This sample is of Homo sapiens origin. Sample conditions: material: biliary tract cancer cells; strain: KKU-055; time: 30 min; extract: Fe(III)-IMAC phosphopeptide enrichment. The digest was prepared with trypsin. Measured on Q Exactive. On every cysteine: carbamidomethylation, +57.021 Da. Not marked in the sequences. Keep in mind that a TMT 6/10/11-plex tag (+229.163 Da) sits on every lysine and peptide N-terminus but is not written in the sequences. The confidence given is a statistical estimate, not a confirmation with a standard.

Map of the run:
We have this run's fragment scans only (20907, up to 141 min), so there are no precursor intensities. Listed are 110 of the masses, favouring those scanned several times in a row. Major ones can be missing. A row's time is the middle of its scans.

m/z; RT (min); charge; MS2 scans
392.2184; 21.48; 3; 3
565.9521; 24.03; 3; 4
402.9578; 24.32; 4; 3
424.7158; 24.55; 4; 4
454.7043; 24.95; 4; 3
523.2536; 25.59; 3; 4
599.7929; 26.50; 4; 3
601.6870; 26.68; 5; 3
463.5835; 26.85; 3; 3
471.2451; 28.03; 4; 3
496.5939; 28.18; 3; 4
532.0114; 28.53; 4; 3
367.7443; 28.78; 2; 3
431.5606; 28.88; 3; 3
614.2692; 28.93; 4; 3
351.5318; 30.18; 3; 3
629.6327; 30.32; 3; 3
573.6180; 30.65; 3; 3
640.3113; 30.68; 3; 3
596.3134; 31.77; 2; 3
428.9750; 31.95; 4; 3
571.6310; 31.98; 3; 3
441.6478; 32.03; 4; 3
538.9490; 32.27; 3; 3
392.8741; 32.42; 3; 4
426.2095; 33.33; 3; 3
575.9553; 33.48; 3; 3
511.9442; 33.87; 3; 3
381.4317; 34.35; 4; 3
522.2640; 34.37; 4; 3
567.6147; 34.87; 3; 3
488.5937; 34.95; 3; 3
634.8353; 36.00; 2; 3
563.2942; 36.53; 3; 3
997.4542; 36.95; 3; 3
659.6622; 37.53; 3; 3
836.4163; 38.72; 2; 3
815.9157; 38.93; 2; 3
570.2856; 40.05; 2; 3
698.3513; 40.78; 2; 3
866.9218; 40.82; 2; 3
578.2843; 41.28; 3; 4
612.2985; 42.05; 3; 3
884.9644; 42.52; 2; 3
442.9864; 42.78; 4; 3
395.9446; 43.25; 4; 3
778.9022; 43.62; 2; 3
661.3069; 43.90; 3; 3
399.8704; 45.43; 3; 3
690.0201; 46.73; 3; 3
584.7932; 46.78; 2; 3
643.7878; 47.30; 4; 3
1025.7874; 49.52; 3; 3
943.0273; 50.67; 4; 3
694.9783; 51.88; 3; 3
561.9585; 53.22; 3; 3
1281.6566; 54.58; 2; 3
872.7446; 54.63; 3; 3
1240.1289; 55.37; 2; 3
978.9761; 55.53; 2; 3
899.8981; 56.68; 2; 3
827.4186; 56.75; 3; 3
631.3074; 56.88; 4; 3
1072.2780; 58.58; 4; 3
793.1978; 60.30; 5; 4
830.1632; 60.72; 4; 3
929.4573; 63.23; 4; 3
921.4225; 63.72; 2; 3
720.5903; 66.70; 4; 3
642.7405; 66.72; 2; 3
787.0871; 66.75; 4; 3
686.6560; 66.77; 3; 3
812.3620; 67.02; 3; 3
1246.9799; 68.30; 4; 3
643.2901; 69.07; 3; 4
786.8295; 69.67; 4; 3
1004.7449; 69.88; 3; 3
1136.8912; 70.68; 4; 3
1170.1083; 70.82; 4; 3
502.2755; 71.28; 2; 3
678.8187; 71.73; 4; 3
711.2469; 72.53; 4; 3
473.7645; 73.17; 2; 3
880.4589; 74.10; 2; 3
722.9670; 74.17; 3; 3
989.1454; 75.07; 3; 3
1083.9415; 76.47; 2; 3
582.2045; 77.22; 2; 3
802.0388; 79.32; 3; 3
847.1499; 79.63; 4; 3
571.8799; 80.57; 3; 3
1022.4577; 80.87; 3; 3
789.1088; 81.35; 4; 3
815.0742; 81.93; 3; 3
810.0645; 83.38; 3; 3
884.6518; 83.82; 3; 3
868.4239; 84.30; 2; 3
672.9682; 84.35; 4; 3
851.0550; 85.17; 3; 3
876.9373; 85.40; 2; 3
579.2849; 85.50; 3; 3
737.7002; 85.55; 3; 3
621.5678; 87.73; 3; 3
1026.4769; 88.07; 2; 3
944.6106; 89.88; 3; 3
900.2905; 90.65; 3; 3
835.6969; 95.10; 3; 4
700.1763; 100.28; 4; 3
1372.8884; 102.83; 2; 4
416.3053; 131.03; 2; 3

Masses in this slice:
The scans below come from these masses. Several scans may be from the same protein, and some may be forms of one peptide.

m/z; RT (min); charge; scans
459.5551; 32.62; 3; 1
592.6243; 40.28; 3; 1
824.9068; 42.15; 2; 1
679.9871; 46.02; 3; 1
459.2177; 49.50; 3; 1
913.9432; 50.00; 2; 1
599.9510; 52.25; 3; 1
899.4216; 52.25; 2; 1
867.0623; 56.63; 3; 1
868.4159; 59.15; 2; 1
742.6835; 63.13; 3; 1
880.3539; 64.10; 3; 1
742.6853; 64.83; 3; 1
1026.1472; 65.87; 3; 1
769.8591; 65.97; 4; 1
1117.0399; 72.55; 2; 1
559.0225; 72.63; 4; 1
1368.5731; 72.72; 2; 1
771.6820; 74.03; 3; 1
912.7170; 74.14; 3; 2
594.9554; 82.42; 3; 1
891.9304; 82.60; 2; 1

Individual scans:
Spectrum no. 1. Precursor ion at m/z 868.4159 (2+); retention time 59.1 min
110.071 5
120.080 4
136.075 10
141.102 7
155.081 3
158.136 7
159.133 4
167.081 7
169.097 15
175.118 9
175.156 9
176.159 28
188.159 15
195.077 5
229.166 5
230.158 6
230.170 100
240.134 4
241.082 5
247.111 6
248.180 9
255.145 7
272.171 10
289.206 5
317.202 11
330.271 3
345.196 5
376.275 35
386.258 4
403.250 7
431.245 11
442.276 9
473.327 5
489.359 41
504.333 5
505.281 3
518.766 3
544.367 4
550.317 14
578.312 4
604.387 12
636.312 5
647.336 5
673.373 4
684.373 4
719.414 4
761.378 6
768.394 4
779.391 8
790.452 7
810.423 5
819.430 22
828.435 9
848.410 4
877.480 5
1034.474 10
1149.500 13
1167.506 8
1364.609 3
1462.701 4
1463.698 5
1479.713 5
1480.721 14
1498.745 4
Annotated peaks:
376.275	y1
489.359	y2
604.387	y3
719.414	y4
790.452	y5
877.480	y6
317.202	b1
431.245	b2
578.312	b3
647.336	b4-H3PO4
761.378	b5-H3PO4
848.410	b6-H3PO4
1034.474	b8-H3PO4
1149.500	b9-H3PO4
289.206	a1
403.250	a2
550.317	a3
819.430	p-H3PO4++
120.080	imm F
230.170	tag ion
Possible sequences:
1) SNFS(ph)NSADDIK, probability 90%
2) SNFSNS(ph)ADDIK, probability 10%
Same sequence; the site is what is uncertain.
From: Chromobox protein homolog 5 (CBX5, P45973)

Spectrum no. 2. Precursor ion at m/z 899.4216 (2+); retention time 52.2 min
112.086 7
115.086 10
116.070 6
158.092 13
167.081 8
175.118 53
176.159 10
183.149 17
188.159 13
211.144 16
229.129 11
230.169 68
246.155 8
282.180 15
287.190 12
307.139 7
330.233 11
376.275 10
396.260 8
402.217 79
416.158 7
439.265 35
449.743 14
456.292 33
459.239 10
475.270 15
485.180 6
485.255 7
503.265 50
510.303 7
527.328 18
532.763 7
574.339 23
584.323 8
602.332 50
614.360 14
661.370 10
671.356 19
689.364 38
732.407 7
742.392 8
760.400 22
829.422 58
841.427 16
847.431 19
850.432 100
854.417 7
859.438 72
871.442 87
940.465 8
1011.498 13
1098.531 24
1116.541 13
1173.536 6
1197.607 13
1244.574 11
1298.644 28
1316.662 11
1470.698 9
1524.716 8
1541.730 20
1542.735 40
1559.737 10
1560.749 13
Annotated peaks:
175.118	y1
246.155	y2
456.292	y4
527.328	y5
614.360	y6
871.442	y8
287.190	b1
402.217	b2
503.265	b3
602.332	b4
689.364	b5
760.400	b6
158.092	y1-NH3
229.129	y2-NH3
439.265	y4-NH3
510.303	y5-NH3
854.417	y8-NH3
940.465	y9-H3PO4
1011.498	y10-H3PO4
1098.531	y11-H3PO4
1197.607	y12-H3PO4
1298.644	y13-H3PO4
485.255	b3-H2O
584.323	b4-H2O
671.356	b5-H2O
742.392	b6-H2O
829.422	b7-H3PO4
1173.536	b10-H3PO4
1244.574	b11-H3PO4
475.270	a3
574.339	a4
661.370	a5
732.407	a6
850.432	p-H3PO4++
183.149	internal-PL-CO
211.144	internal-PL
282.180	internal-APL
416.158	internal-PCSA
112.086	imm R-NH3
230.169	tag ion
Possible sequences:
1) GDTVSAS(ph)PCSAPLAR, probability 99%
From: Superkiller complex protein 2 (SKIC2, Q15477)

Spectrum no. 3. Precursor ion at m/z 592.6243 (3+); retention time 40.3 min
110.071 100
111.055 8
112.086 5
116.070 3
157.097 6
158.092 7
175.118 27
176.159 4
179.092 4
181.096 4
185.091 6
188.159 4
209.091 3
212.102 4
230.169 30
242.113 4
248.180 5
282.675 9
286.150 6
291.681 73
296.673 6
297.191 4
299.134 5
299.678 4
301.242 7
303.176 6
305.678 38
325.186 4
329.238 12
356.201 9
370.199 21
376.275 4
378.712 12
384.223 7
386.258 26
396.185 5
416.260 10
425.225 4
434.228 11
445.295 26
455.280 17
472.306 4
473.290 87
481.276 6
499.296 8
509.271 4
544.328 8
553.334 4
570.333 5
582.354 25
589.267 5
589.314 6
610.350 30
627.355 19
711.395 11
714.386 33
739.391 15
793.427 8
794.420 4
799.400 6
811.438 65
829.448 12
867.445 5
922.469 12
Annotated peaks:
175.118	y1
303.176	y2
416.260	y3
329.238	b1
386.258	b2
473.290	b3
610.350	b4
305.678	b4++
739.391	b5
370.199	b5++
867.445	b6
434.228	b6++
158.092	y1-NH3
286.150	y2-NH3
499.296	y4-H3PO4
570.333	y5-H3PO4
627.355	y6-H3PO4
714.386	y7-H3PO4
811.438	y8-H3PO4
455.280	b3-H2O
296.673	b4-H2O++
425.225	b6-H2O++
301.242	a1
445.295	a3
582.354	a4
711.395	a5
157.097	internal-PS-CO
185.091	internal-PS
242.113	internal-PSG
110.071	imm H
112.086	imm R-NH3
230.169	tag ion
Possible sequences:
1) VGSHEQPSGAT(ph)LQR, probability 99%
From: Protein MTSS 2 (MTSS2, Q765P7)

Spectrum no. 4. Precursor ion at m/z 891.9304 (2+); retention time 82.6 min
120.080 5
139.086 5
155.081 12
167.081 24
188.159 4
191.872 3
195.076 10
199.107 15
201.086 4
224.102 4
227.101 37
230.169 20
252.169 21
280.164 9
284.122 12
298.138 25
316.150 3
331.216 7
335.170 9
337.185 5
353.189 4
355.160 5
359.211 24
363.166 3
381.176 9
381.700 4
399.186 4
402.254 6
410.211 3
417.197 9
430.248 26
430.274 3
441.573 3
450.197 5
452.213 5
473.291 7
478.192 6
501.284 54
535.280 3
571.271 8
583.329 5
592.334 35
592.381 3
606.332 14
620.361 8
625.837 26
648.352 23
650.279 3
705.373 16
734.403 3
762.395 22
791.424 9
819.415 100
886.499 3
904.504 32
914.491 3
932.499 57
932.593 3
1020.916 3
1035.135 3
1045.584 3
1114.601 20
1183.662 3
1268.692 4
Annotated peaks:
417.197	y4
571.271	y6
359.211	b1
430.248	b2
501.284	b3
648.352	b4
705.373	b5
762.395	b6
819.415	b7
932.499	b8
1045.584	b9
399.186	y4-H2O
914.491	b8-H2O
1114.601	b10-H3PO4
331.216	a1
402.254	a2
473.291	a3
620.361	a4
734.403	a6
791.424	a7
904.504	a8
155.081	internal-PG
199.107	internal-PE-CO
201.086	internal-EA
227.101	internal-PE
284.122	internal-GPE
298.138	internal-PEA
355.160	internal-GPEA
381.176	internal-PGPE
452.213	internal-PGPEA
120.080	imm F
230.169	tag ion
Possible sequences:
1) EAAFGGGLLS(ph)PGPEAT, probability 99%
From: Transcription factor RelB (RELB, Q01201)

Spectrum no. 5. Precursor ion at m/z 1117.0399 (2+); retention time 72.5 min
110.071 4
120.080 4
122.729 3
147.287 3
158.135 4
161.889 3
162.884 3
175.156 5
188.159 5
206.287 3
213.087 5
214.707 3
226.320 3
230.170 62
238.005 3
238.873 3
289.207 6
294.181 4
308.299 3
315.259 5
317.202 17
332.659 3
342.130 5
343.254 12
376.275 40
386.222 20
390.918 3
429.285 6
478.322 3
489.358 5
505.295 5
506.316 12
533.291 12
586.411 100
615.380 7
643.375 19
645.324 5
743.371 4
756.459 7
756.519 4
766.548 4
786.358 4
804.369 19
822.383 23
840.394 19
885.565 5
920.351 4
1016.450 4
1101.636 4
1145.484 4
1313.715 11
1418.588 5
Annotated peaks:
376.275	y1
489.358	y2
586.411	y3
756.519	y5
885.565	y6
1101.636	y8
1313.715	y10
317.202	b1
920.351	b6
386.222	b2-H3PO4
533.291	b3-H3PO4
822.383	b6-H3PO4
289.207	a1
213.087	internal-DP
342.130	internal-PDE
120.080	imm F
230.170	tag ion
Possible sequences:
1) SS(ph)FSSDPDESEGIPLK, probability 60%
2) SSFSS(ph)DPDESEGIPLK, probability 20%
3) SSFS(ph)SDPDESEGIPLK, probability 15%
Same sequence; the site is what is uncertain.
From: Isoform Short of Proliferation marker protein Ki-67 (MKI67, P46013-2)

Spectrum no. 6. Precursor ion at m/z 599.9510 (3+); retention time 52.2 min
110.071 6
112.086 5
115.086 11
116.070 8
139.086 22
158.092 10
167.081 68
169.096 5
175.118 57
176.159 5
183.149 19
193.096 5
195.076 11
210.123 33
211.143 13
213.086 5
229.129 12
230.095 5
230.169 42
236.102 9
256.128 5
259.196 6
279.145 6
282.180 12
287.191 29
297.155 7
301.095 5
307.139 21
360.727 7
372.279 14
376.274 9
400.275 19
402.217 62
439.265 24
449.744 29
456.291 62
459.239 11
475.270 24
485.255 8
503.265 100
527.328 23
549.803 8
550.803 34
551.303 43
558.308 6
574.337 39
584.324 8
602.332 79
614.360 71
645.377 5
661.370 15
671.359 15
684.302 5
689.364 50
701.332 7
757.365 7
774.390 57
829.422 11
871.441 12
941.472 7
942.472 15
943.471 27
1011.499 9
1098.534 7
Same neutral mass as scan 2, in a different charge state and at about the same time. The peaks in common include that scan's b3, b4, b5, y1, y4, y5, y6 and y8.
Annotated peaks:
175.118	y1
456.291	y4
527.328	y5
614.360	y6
774.390	y7
871.441	y8
287.191	b1
402.217	b2
503.265	b3
602.332	b4
689.364	b5
158.092	y1-NH3
229.129	y2-NH3
439.265	y4-NH3
757.365	y7-NH3
1011.499	y10-H3PO4
1098.534	y11-H3PO4
485.255	b3-H2O
584.324	b4-H2O
671.359	b5-H2O
829.422	b7-H3PO4
259.196	a1
475.270	a3
574.337	a4
661.370	a5
169.096	internal-AP
183.149	internal-PL-CO
211.143	internal-PL
256.128	internal-SAP
282.180	internal-APL
112.086	imm R-NH3
230.169	tag ion
Possible sequences:
1) GDTVSAS(ph)PCSAPLAR, probability 99%
From: Superkiller complex protein 2 (SKIC2, Q15477)

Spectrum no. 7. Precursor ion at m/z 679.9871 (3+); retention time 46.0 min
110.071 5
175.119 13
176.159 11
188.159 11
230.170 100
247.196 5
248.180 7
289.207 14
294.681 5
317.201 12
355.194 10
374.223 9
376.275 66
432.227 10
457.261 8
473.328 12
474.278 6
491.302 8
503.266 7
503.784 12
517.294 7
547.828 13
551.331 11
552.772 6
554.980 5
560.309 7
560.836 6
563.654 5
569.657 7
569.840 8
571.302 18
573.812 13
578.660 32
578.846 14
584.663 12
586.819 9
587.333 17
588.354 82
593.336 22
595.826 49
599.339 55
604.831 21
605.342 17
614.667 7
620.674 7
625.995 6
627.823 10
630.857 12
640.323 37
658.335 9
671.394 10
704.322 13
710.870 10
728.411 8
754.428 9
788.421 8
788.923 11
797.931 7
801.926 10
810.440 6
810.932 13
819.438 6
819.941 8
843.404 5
Annotated peaks:
376.275	y1
491.302	y2
588.354	y3
294.681	y3++
317.201	b1
374.223	b2
474.278	y2-NH3
671.394	y4-H3PO4
569.840	y8-H3PO4++
457.261	b3-CH4SO
571.302	b4-CH4SO
704.322	b5-H3PO4
289.207	a1
230.170	tag ion
Possible sequences:
1) SGM(ox)NS(ph)PLRTT(ph)PDK, probability 85%
2) SGM(ox)NS(ph)PLRT(ph)TPDK, probability 10%
Same sequence; the site is what is uncertain.
From: Zinc finger protein 148 (ZNF148, Q9UQR1)

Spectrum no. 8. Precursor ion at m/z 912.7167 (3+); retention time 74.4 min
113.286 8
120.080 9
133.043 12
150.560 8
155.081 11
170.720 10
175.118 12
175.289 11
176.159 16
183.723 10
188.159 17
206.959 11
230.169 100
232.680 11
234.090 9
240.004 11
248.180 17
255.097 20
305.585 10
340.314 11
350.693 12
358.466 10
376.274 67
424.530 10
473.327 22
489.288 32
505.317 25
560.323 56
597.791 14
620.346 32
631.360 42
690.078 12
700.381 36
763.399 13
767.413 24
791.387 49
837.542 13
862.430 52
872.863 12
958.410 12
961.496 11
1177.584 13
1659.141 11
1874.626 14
Annotated peaks:
376.274	y1
505.317	y2
620.346	y3
767.413	y4
489.288	b3
560.323	b4
631.360	b5
791.387	b6
862.430	b7
961.496	b8
1177.584	b10
763.399	a6
120.080	imm F
133.043	imm C(cam)
230.169	tag ion
Possible sequences:
1) TSAAACAVTDLS(ph)DDS(ph)DFDEK, probability 80%
2) TSAAACAVT(ph)DLS(ph)DDSDFDEK, probability 10%
3) TSAAACAVT(ph)DLSDDS(ph)DFDEK, probability 10%
Same sequence; the site is what is uncertain.
From: Something about silencing protein 10 (UTP3, Q9NQZ2)

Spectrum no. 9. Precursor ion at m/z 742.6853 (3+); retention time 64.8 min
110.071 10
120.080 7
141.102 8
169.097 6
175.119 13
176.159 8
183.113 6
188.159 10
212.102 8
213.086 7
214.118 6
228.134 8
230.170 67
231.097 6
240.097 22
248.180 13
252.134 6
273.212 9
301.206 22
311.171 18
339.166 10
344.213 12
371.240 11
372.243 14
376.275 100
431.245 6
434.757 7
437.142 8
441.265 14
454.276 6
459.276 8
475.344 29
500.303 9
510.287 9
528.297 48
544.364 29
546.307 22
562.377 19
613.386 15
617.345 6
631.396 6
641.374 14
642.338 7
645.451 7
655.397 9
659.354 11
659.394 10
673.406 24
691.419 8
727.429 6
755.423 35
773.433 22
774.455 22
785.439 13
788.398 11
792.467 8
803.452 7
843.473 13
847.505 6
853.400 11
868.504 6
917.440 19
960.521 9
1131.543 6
Annotated peaks:
376.275	y1
475.344	y2
562.377	y3
691.419	y4
301.206	b1
372.243	b2
459.276	b3
546.307	b4
659.394	b5
773.433	b6
544.364	y3-H2O
673.406	y4-H2O
774.455	y5-H3PO4
960.521	y7-H3PO4
441.265	b3-H2O
528.297	b4-H2O
755.423	b6-H2O
868.504	b7-H2O
273.212	a1
631.396	a5
228.134	internal-LN
230.170	tag ion
Possible sequences:
1) AASSLNLS(ph)NGET(ph)ESVK as its M+1 isotope, probability 30%
2) AASS(ph)LNLSNGET(ph)ESVK as its M+1 isotope, probability 20%
3) AASS(ph)LNLS(ph)N(deam)GETESVK, probability 15%
4) AASS(ph)LNLS(ph)NGETESVK as its M+1 isotope, probability 15%
From: Mitogen-activated protein kinase kinase kinase kinase 4 (MAP4K4, O95819)

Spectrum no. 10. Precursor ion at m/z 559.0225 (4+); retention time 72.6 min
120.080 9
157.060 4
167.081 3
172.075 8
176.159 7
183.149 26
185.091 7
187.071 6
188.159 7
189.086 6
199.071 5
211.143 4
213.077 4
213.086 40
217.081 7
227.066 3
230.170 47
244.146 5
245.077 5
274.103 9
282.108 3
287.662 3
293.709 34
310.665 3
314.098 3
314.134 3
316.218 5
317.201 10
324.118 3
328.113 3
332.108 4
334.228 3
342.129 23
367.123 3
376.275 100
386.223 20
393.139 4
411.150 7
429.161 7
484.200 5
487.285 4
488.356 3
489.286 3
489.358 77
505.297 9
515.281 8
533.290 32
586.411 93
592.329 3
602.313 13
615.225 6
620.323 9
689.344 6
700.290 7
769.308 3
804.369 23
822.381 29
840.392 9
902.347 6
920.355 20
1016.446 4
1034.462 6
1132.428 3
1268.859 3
Annotated peaks:
376.275	y1
489.358	y2
586.411	y3
293.709	y3++
317.201	b1
484.200	b2
920.355	b6
1132.428	b8
386.223	b2-H3PO4
533.290	b3-H3PO4
620.323	b4-H3PO4
700.290	b4-H2O
822.381	b6-H3PO4
902.347	b6-H2O
1034.462	b8-H3PO4
183.149	internal-IP-CO
185.091	internal-DP-CO
187.071	internal-EG
189.086	internal-ES-CO
199.071	internal-ES-H2O
211.143	internal-IP
213.086	internal-DP
217.081	internal-ES
227.066	internal-DE-H2O
245.077	internal-DE
274.103	internal-SEG
314.098	internal-DES-H2O
324.118	internal-PDE-H2O
328.113	internal-DPD
332.108	internal-DES
342.129	internal-PDE
429.161	internal-PDES
615.225	internal-PDESEG
120.080	imm F
230.170	tag ion
Possible sequences:
1) SS(ph)FSSDPDESEGIPLK, probability 95%
From: Isoform Short of Proliferation marker protein Ki-67 (MKI67, P46013-2)

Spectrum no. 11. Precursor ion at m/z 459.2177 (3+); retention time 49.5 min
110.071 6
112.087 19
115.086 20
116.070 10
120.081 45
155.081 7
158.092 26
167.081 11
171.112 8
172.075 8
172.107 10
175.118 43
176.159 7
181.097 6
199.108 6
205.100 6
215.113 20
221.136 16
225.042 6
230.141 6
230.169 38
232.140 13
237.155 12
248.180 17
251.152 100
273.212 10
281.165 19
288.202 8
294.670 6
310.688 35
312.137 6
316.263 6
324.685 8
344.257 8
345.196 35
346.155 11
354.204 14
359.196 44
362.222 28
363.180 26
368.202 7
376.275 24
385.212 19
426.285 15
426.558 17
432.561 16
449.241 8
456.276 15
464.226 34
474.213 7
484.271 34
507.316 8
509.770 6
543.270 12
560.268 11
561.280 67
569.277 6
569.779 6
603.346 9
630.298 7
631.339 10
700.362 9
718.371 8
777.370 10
Annotated peaks:
175.118	y1
232.140	y2
363.180	y3
464.226	y4
561.280	y5
345.196	b1
251.152	b2++
324.685	b3++
158.092	y1-NH3
215.113	y2-NH3
346.155	y3-NH3
543.270	y5-H2O
630.298	y6-H3PO4
777.370	y7-H3PO4
484.271	b2-NH3
631.339	b3-NH3
359.196	b4-H3PO4++
426.558	p-H3PO4+++
171.112	internal-PT-CO
181.097	internal-PT-H2O
199.108	internal-PT
112.087	imm R-NH3
120.081	imm F
230.169	tag ion
Possible sequences:
1) DRFS(ph)PTMGR, probability 99%
From: Eukaryotic translation initiation factor 4 gamma 2 (EIF4G2, P78344)

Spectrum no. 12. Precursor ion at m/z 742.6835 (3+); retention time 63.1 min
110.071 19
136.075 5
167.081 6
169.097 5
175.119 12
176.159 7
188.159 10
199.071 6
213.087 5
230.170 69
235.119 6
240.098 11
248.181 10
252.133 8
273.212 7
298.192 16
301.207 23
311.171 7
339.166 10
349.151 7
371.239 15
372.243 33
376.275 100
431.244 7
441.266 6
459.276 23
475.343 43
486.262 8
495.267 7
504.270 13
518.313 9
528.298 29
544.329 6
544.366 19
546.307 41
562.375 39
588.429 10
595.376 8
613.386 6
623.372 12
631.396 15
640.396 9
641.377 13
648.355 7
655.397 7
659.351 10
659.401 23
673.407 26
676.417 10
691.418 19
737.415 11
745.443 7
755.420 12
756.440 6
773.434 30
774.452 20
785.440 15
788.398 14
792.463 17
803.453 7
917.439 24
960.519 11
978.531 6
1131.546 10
Annotated peaks:
376.275	y1
475.343	y2
562.375	y3
691.418	y4
301.207	b1
372.243	b2
459.276	b3
546.307	b4
773.434	b6
544.366	y3-H2O
673.407	y4-H2O
774.452	y5-H3PO4
960.519	y7-H3PO4
441.266	b3-H2O
528.298	b4-H2O
641.377	b5-H2O
755.420	b6-H2O
273.212	a1
518.313	a4
745.443	a6
230.170	tag ion
Possible sequences:
1) AASSLNLS(ph)N(deam)GET(ph)ESVK, probability 75%
2) AASSLNLS(ph)NGET(ph)ESVK as its M+1 isotope, probability 15%
A deamidated peptide is hard to tell from a heavier isotope of the unmodified one.
From: Mitogen-activated protein kinase kinase kinase kinase 4 (MAP4K4, O95819)

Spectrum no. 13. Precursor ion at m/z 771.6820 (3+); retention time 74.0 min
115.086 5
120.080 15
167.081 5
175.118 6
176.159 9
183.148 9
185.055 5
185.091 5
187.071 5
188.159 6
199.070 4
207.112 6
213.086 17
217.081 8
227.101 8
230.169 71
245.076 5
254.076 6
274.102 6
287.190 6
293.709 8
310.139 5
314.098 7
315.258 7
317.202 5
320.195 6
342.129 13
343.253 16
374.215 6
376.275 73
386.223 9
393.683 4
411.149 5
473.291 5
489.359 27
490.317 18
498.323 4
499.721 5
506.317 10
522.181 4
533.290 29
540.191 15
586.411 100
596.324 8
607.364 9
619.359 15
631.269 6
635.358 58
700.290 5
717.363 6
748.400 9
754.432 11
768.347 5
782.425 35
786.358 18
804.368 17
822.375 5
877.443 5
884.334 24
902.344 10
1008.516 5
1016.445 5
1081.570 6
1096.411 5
Annotated peaks:
376.275	y1
489.359	y2
586.411	y3
293.709	y3++
317.202	b1
631.269	b3
386.223	b2-H3PO4
533.290	b3-H3PO4
700.290	b4-H3PO4
902.344	b6-H3PO4
274.102	internal-SEG
342.129	internal-PDE
120.080	imm F
230.169	tag ion
Possible sequences:
1) SS(ph)FS(ph)SDPDESEGIPLK, probability 45%
2) SS(ph)FSSDPDES(ph)EGIPLK, probability 25%
3) SS(ph)FSS(ph)DPDESEGIPLK, probability 20%
Same sequence; the site is what is uncertain.
From: Isoform Short of Proliferation marker protein Ki-67 (MKI67, P46013-2)

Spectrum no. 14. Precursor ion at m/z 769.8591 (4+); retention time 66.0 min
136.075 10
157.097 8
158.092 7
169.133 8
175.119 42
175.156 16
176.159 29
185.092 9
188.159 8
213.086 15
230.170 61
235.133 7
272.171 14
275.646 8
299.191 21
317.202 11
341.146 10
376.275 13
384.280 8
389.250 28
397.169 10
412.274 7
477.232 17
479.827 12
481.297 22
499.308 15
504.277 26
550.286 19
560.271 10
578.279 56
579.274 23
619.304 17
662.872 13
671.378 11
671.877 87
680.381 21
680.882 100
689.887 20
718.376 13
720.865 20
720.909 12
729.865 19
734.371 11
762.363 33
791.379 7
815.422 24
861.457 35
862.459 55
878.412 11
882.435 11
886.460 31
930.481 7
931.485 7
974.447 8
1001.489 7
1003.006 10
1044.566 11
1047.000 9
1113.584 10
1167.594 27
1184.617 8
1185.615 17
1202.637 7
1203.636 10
Annotated peaks:
175.119	y1
389.250	y3
504.277	y4
619.304	y5
718.376	y6
815.422	y7
886.460	y8
1001.489	y9
317.202	b1
477.232	b2
578.279	b3
762.363	b5
974.447	b7
158.092	y1-NH3
882.435	y16-H3PO4++
1003.006	y18-H3PO4++
560.271	b3-H2O
1047.000	b17-H3PO4++
550.286	a3
734.371	a5
341.146	internal-PDQ
397.169	internal-PSPD
230.170	tag ion
Possible sequences:
1) SCTPSPDQIS(ph)HRASLEDAPVDDLTR, probability 50%
2) SCTPSPDQISHRAS(ph)LEDAPVDDLTR, probability 45%
Same sequence; the site is what is uncertain.
From: Zinc finger CCCH-type antiviral protein 1 (ZC3HAV1, Q7Z2W4)

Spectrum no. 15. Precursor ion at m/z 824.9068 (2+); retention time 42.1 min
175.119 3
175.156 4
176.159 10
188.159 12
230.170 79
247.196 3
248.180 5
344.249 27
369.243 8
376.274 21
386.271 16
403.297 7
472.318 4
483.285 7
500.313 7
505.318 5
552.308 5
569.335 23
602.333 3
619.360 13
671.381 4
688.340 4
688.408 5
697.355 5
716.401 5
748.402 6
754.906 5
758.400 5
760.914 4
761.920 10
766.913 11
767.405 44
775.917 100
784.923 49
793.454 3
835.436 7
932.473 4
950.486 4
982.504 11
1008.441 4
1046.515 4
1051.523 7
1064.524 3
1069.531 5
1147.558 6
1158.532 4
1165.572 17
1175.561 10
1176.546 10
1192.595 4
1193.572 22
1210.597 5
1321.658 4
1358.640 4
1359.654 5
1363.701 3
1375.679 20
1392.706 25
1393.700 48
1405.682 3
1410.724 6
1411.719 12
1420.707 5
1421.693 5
Annotated peaks:
376.274	y1
505.318	y2
619.360	y3
748.402	y4
835.436	y5
982.504	y6
386.271	b1
500.313	b2
602.333	y3-NH3
1051.523	y7-H3PO4
1165.572	y8-H3PO4
483.285	b2-NH3
569.335	b3-H3PO4
716.401	b4-H3PO4
932.473	b6-H3PO4
1046.515	b7-H3PO4
1175.561	b8-H3PO4
472.318	a2
775.917	p-H3PO4++
230.170	tag ion
Possible sequences:
1) RNS(ph)FSENEK, probability 99%
From: Pre-mRNA-splicing factor CWC22 homolog (CWC22, Q9HCG8)

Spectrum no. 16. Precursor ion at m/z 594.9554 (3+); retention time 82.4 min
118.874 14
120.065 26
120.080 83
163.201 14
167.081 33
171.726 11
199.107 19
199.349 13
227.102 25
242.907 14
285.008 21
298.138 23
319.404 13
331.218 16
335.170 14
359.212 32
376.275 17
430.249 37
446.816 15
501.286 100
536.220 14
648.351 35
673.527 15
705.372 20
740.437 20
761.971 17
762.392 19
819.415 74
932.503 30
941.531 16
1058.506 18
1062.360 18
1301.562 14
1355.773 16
Same neutral mass as scan 4, at another charge and at about the same time. Recurring here: that scan's b1, b2, b3, b4, b5, b6, b7 and b8.
Annotated peaks:
120.065	y1
359.212	b1
430.249	b2
501.286	b3
648.351	b4
705.372	b5
762.392	b6
819.415	b7
932.503	b8
331.218	a1
199.107	internal-PE-CO
227.102	internal-PE
298.138	internal-PEA
120.080	imm F
Possible sequences:
1) EAAFGGGLLS(ph)PGPEAT, probability 98%
From: Transcription factor RelB (RELB, Q01201)

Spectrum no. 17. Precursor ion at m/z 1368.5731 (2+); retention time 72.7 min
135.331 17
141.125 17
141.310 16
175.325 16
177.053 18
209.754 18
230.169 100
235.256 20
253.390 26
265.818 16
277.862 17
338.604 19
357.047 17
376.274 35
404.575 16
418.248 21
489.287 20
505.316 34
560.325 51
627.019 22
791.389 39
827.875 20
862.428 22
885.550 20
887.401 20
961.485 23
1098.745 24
Annotated peaks:
376.274	y1
505.316	y2
418.248	b2
489.287	b3
560.325	b4
791.389	b6
862.428	b7
961.485	b8
230.169	tag ion
Possible sequences:
1) TSAAACAVT(ph)DLSDDS(ph)DFDEK, probability 50%
2) TSAAACAVT(ph)DLS(ph)DDSDFDEK, probability 20%
3) TSAAACAVTDLS(ph)DDS(ph)DFDEK, probability 15%
Same sequence; the site is what is uncertain.
From: Something about silencing protein 10 (UTP3, Q9NQZ2)

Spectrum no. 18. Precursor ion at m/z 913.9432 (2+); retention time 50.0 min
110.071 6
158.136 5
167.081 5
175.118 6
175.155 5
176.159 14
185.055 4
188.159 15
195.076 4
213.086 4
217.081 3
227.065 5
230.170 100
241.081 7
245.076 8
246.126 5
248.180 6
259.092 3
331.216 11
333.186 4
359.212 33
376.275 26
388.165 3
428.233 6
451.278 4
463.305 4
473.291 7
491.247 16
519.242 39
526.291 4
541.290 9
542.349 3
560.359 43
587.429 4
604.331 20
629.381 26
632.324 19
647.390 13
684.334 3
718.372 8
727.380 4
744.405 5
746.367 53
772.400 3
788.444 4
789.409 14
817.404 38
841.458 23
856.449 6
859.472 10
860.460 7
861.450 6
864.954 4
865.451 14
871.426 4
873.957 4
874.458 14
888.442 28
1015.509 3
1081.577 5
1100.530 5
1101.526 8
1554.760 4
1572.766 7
Annotated peaks:
376.275	y1
463.305	y2
560.359	y3
359.212	b1
519.242	b2
632.324	b3
746.367	b4
817.404	b5
888.442	b6
1100.530	b8
542.349	y3-H2O
629.381	y4-H3PO4
744.405	y5-H3PO4
841.458	y6-H3PO4
331.216	a1
491.247	a2
604.331	a3
718.372	a4
789.409	a5
864.954	p-H3PO4++
213.086	internal-PD
388.165	internal-CIN
230.170	tag ion
Possible sequences:
1) ECINAAPDS(ph)PSK, probability 99%
From: BRCA1-associated protein (BRAP, Q7Z569)

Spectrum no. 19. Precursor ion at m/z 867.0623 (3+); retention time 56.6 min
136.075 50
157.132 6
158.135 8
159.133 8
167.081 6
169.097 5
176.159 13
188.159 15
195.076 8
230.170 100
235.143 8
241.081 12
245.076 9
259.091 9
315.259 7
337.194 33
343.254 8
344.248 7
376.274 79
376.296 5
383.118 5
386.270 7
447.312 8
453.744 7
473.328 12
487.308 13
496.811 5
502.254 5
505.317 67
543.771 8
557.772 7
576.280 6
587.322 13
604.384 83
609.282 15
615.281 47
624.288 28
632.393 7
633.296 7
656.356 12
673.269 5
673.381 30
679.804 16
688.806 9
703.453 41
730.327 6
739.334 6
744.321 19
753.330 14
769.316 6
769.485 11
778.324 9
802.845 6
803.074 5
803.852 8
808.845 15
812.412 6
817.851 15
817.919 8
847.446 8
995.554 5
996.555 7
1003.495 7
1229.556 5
Annotated peaks:
376.274	y1
505.317	y2
604.384	y3
703.453	y4
995.554	y6
386.270	b1
673.381	b4
337.194	b4++
847.446	b6
673.269	b10++
487.308	y2-H2O
656.356	b4-NH3
1003.495	b8-H3PO4
502.254	b8-H3PO4++
624.288	b10-H3PO4++
688.806	b11-H3PO4++
753.330	b12-H3PO4++
817.851	b13-H3PO4++
241.081	internal-EE-H2O
245.076	internal-ED
259.091	internal-EE
136.075	imm Y
230.170	tag ion
996.555	y6 M+1
Possible sequences:
1) RTADSSSS(ph)EDEEEYVVEK as its M+1 isotope, probability 60%
2) RTADSSS(ph)SEDEEEYVVEK as its M+1 isotope, probability 35%
Same sequence; the site is what is uncertain.
From: Chromobox protein homolog 5 (CBX5, P45973)

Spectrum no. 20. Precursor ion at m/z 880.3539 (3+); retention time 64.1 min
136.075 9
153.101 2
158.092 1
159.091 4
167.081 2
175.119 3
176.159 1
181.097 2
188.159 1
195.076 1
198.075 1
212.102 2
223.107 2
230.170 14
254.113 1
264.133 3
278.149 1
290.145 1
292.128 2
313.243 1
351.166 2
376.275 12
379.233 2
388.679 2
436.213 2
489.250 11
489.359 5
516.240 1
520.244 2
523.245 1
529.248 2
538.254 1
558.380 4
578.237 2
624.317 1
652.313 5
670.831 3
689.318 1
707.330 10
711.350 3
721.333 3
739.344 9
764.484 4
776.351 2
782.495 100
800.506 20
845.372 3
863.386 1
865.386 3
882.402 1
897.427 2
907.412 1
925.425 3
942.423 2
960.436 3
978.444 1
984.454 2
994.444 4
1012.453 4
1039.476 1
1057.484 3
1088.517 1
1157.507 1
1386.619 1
Annotated peaks:
175.119	y1
436.213	y4
523.245	y5
707.330	y7
578.237	y11++
489.250	b3
652.313	b4
739.344	b5
925.425	b6
1012.453	b7
158.092	y1-NH3
689.318	y7-H2O
776.351	y8-H3PO4
388.679	y8-H3PO4++
863.386	y9-H3PO4
960.436	y10-H3PO4
1057.484	y11-H3PO4
529.248	y11-H3PO4++
721.333	b5-H2O
907.412	b6-H2O
994.444	b7-H2O
1157.507	b8-H2O
1386.619	b10-H3PO4
624.317	a4
711.350	a5
897.427	a6
984.454	a7
136.075	imm Y
159.091	imm W
230.170	tag ion
Possible sequences:
1) GSDYSWSYQT(ph)PPSS(ph)PSSSSSR, probability 95%
From: Protein MTSS 2 (MTSS2, Q765P7)

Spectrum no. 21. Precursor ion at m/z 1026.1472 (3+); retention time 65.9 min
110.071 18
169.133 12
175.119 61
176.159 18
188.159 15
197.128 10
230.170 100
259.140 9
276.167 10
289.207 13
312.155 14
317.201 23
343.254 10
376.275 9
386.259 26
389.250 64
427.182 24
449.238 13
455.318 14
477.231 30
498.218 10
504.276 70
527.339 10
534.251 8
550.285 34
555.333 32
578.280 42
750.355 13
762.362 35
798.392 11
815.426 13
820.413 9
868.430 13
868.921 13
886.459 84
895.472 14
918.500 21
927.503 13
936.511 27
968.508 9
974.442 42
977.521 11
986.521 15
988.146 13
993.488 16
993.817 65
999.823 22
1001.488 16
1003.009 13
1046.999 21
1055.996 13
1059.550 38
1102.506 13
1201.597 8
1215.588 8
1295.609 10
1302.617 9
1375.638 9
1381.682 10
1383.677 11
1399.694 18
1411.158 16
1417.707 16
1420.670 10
Annotated peaks:
175.119	y1
276.167	y2
389.250	y3
504.276	y4
815.426	y7
886.459	y8
1001.488	y9
317.201	b1
477.231	b2
578.280	b3
762.362	b5
974.442	b7
1102.506	b8
1215.588	b9
1302.617	b10
798.392	b12++
259.140	y2-NH3
1383.677	y13-H3PO4
1003.009	y18-H3PO4++
1046.999	b17-H3PO4++
1295.609	b22-H3PO4++
289.207	a1
449.238	a2
550.285	a3
993.488	p-H3PO4+++
169.133	internal-PV-CO
197.128	internal-PV
312.155	internal-PVD
427.182	internal-PVDD
110.071	imm H
230.170	tag ion
Possible sequences:
1) SCTPSPDQISHRAS(ph)LEDAPVDDLTR, probability 99%
From: Zinc finger CCCH-type antiviral protein 1 (ZC3HAV1, Q7Z2W4)

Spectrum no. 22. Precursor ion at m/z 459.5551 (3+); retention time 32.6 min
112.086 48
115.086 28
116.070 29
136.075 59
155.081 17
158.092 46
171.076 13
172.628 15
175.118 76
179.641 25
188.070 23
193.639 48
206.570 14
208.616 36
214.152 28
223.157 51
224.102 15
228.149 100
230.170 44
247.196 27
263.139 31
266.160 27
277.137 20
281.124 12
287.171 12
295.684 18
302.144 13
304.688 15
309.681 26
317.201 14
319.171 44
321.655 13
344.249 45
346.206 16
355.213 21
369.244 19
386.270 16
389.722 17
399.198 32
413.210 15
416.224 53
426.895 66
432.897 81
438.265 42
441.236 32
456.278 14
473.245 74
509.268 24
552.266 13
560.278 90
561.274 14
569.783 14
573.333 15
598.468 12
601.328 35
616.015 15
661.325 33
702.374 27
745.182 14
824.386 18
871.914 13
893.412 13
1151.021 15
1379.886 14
Annotated peaks:
175.118	y1
319.171	y3
416.224	y4
208.616	y4++
473.245	y5
560.278	y6
661.325	y7
824.386	y8
386.270	b1
193.639	b1++
277.137	b2++
158.092	y1-NH3
302.144	y3-NH3
399.198	y4-NH3
893.412	y9-H3PO4
228.149	b2-H3PO4++
309.681	b3-H3PO4++
509.268	b8-H3PO4++
426.895	p-H3PO4+++
155.081	internal-GP
112.086	imm R-NH3
136.075	imm Y
230.170	tag ion
Possible sequences:
1) RS(ph)YTSGPGSR, probability 99%
From: Keratin, type II cytoskeletal 8 (KRT8, P05787) (or a close relative)

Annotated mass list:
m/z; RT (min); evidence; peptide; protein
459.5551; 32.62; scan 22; RS(ph)YTSGPGSR; KRT8 (or a close relative)
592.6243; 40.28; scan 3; VGSHEQPSGAT(ph)LQR; MTSS2
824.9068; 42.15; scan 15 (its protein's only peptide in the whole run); RNS(ph)FSENEK; CWC22 (rests on one peptide)
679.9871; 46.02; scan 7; SGM(ox)NS(ph)PLRTT(ph)PDK (site uncertain); ZNF148
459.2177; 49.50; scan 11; DRFS(ph)PTMGR; EIF4G2
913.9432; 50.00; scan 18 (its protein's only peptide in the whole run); ECINAAPDS(ph)PSK; BRAP (rests on one peptide)
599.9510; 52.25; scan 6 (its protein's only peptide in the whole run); GDTVSAS(ph)PCSAPLAR; SKIC2 (rests on one peptide)
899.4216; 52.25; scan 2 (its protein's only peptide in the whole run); GDTVSAS(ph)PCSAPLAR; SKIC2 (rests on one peptide)
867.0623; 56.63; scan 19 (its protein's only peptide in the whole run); RTADSSSS(ph)EDEEEYVVEK as its M+1 isotope (site uncertain); CBX5 (rests on one peptide)
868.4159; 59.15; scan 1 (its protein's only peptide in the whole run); SNFS(ph)NSADDIK (site uncertain); CBX5 (rests on one peptide)
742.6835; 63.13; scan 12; AASSLNLS(ph)N(deam)GET(ph)ESVK (uncertain); MAP4K4
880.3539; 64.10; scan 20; GSDYSWSYQT(ph)PPSS(ph)PSSSSSR; MTSS2
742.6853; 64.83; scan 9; AASSLNLS(ph)NGET(ph)ESVK as its M+1 isotope (modification uncertain); MAP4K4
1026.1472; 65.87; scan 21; SCTPSPDQISHRAS(ph)LEDAPVDDLTR; ZC3HAV1
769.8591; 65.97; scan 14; SCTPSPDQIS(ph)HRASLEDAPVDDLTR (site uncertain); ZC3HAV1
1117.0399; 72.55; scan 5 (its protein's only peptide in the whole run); SS(ph)FSSDPDESEGIPLK (site uncertain); MKI67 (rests on one peptide)
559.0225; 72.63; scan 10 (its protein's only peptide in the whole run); SS(ph)FSSDPDESEGIPLK; MKI67 (rests on one peptide)
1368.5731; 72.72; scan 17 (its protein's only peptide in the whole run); TSAAACAVT(ph)DLSDDS(ph)DFDEK (site uncertain); UTP3 (rests on one peptide)
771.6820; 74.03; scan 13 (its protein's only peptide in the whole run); SS(ph)FS(ph)SDPDESEGIPLK (site uncertain); MKI67 (rests on one peptide)
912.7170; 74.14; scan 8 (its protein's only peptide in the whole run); TSAAACAVTDLS(ph)DDS(ph)DFDEK (site uncertain); UTP3 (rests on one peptide)
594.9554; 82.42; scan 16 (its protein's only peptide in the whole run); EAAFGGGLLS(ph)PGPEAT; RELB (rests on one peptide)
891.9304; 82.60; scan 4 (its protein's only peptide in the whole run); EAAFGGGLLS(ph)PGPEAT; RELB (rests on one peptide)

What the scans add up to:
- Scans 1 and 19: 2 peptides of Chromobox protein homolog 5 (CBX5, P45973). These scans cover residues 7-24 and 92-102 of its 191 residues.
- Scans 3 and 20: 2 peptides of Protein MTSS 2 (MTSS2, Q765P7). These scans cover residues 251-271 and 381-394 of its 747 residues.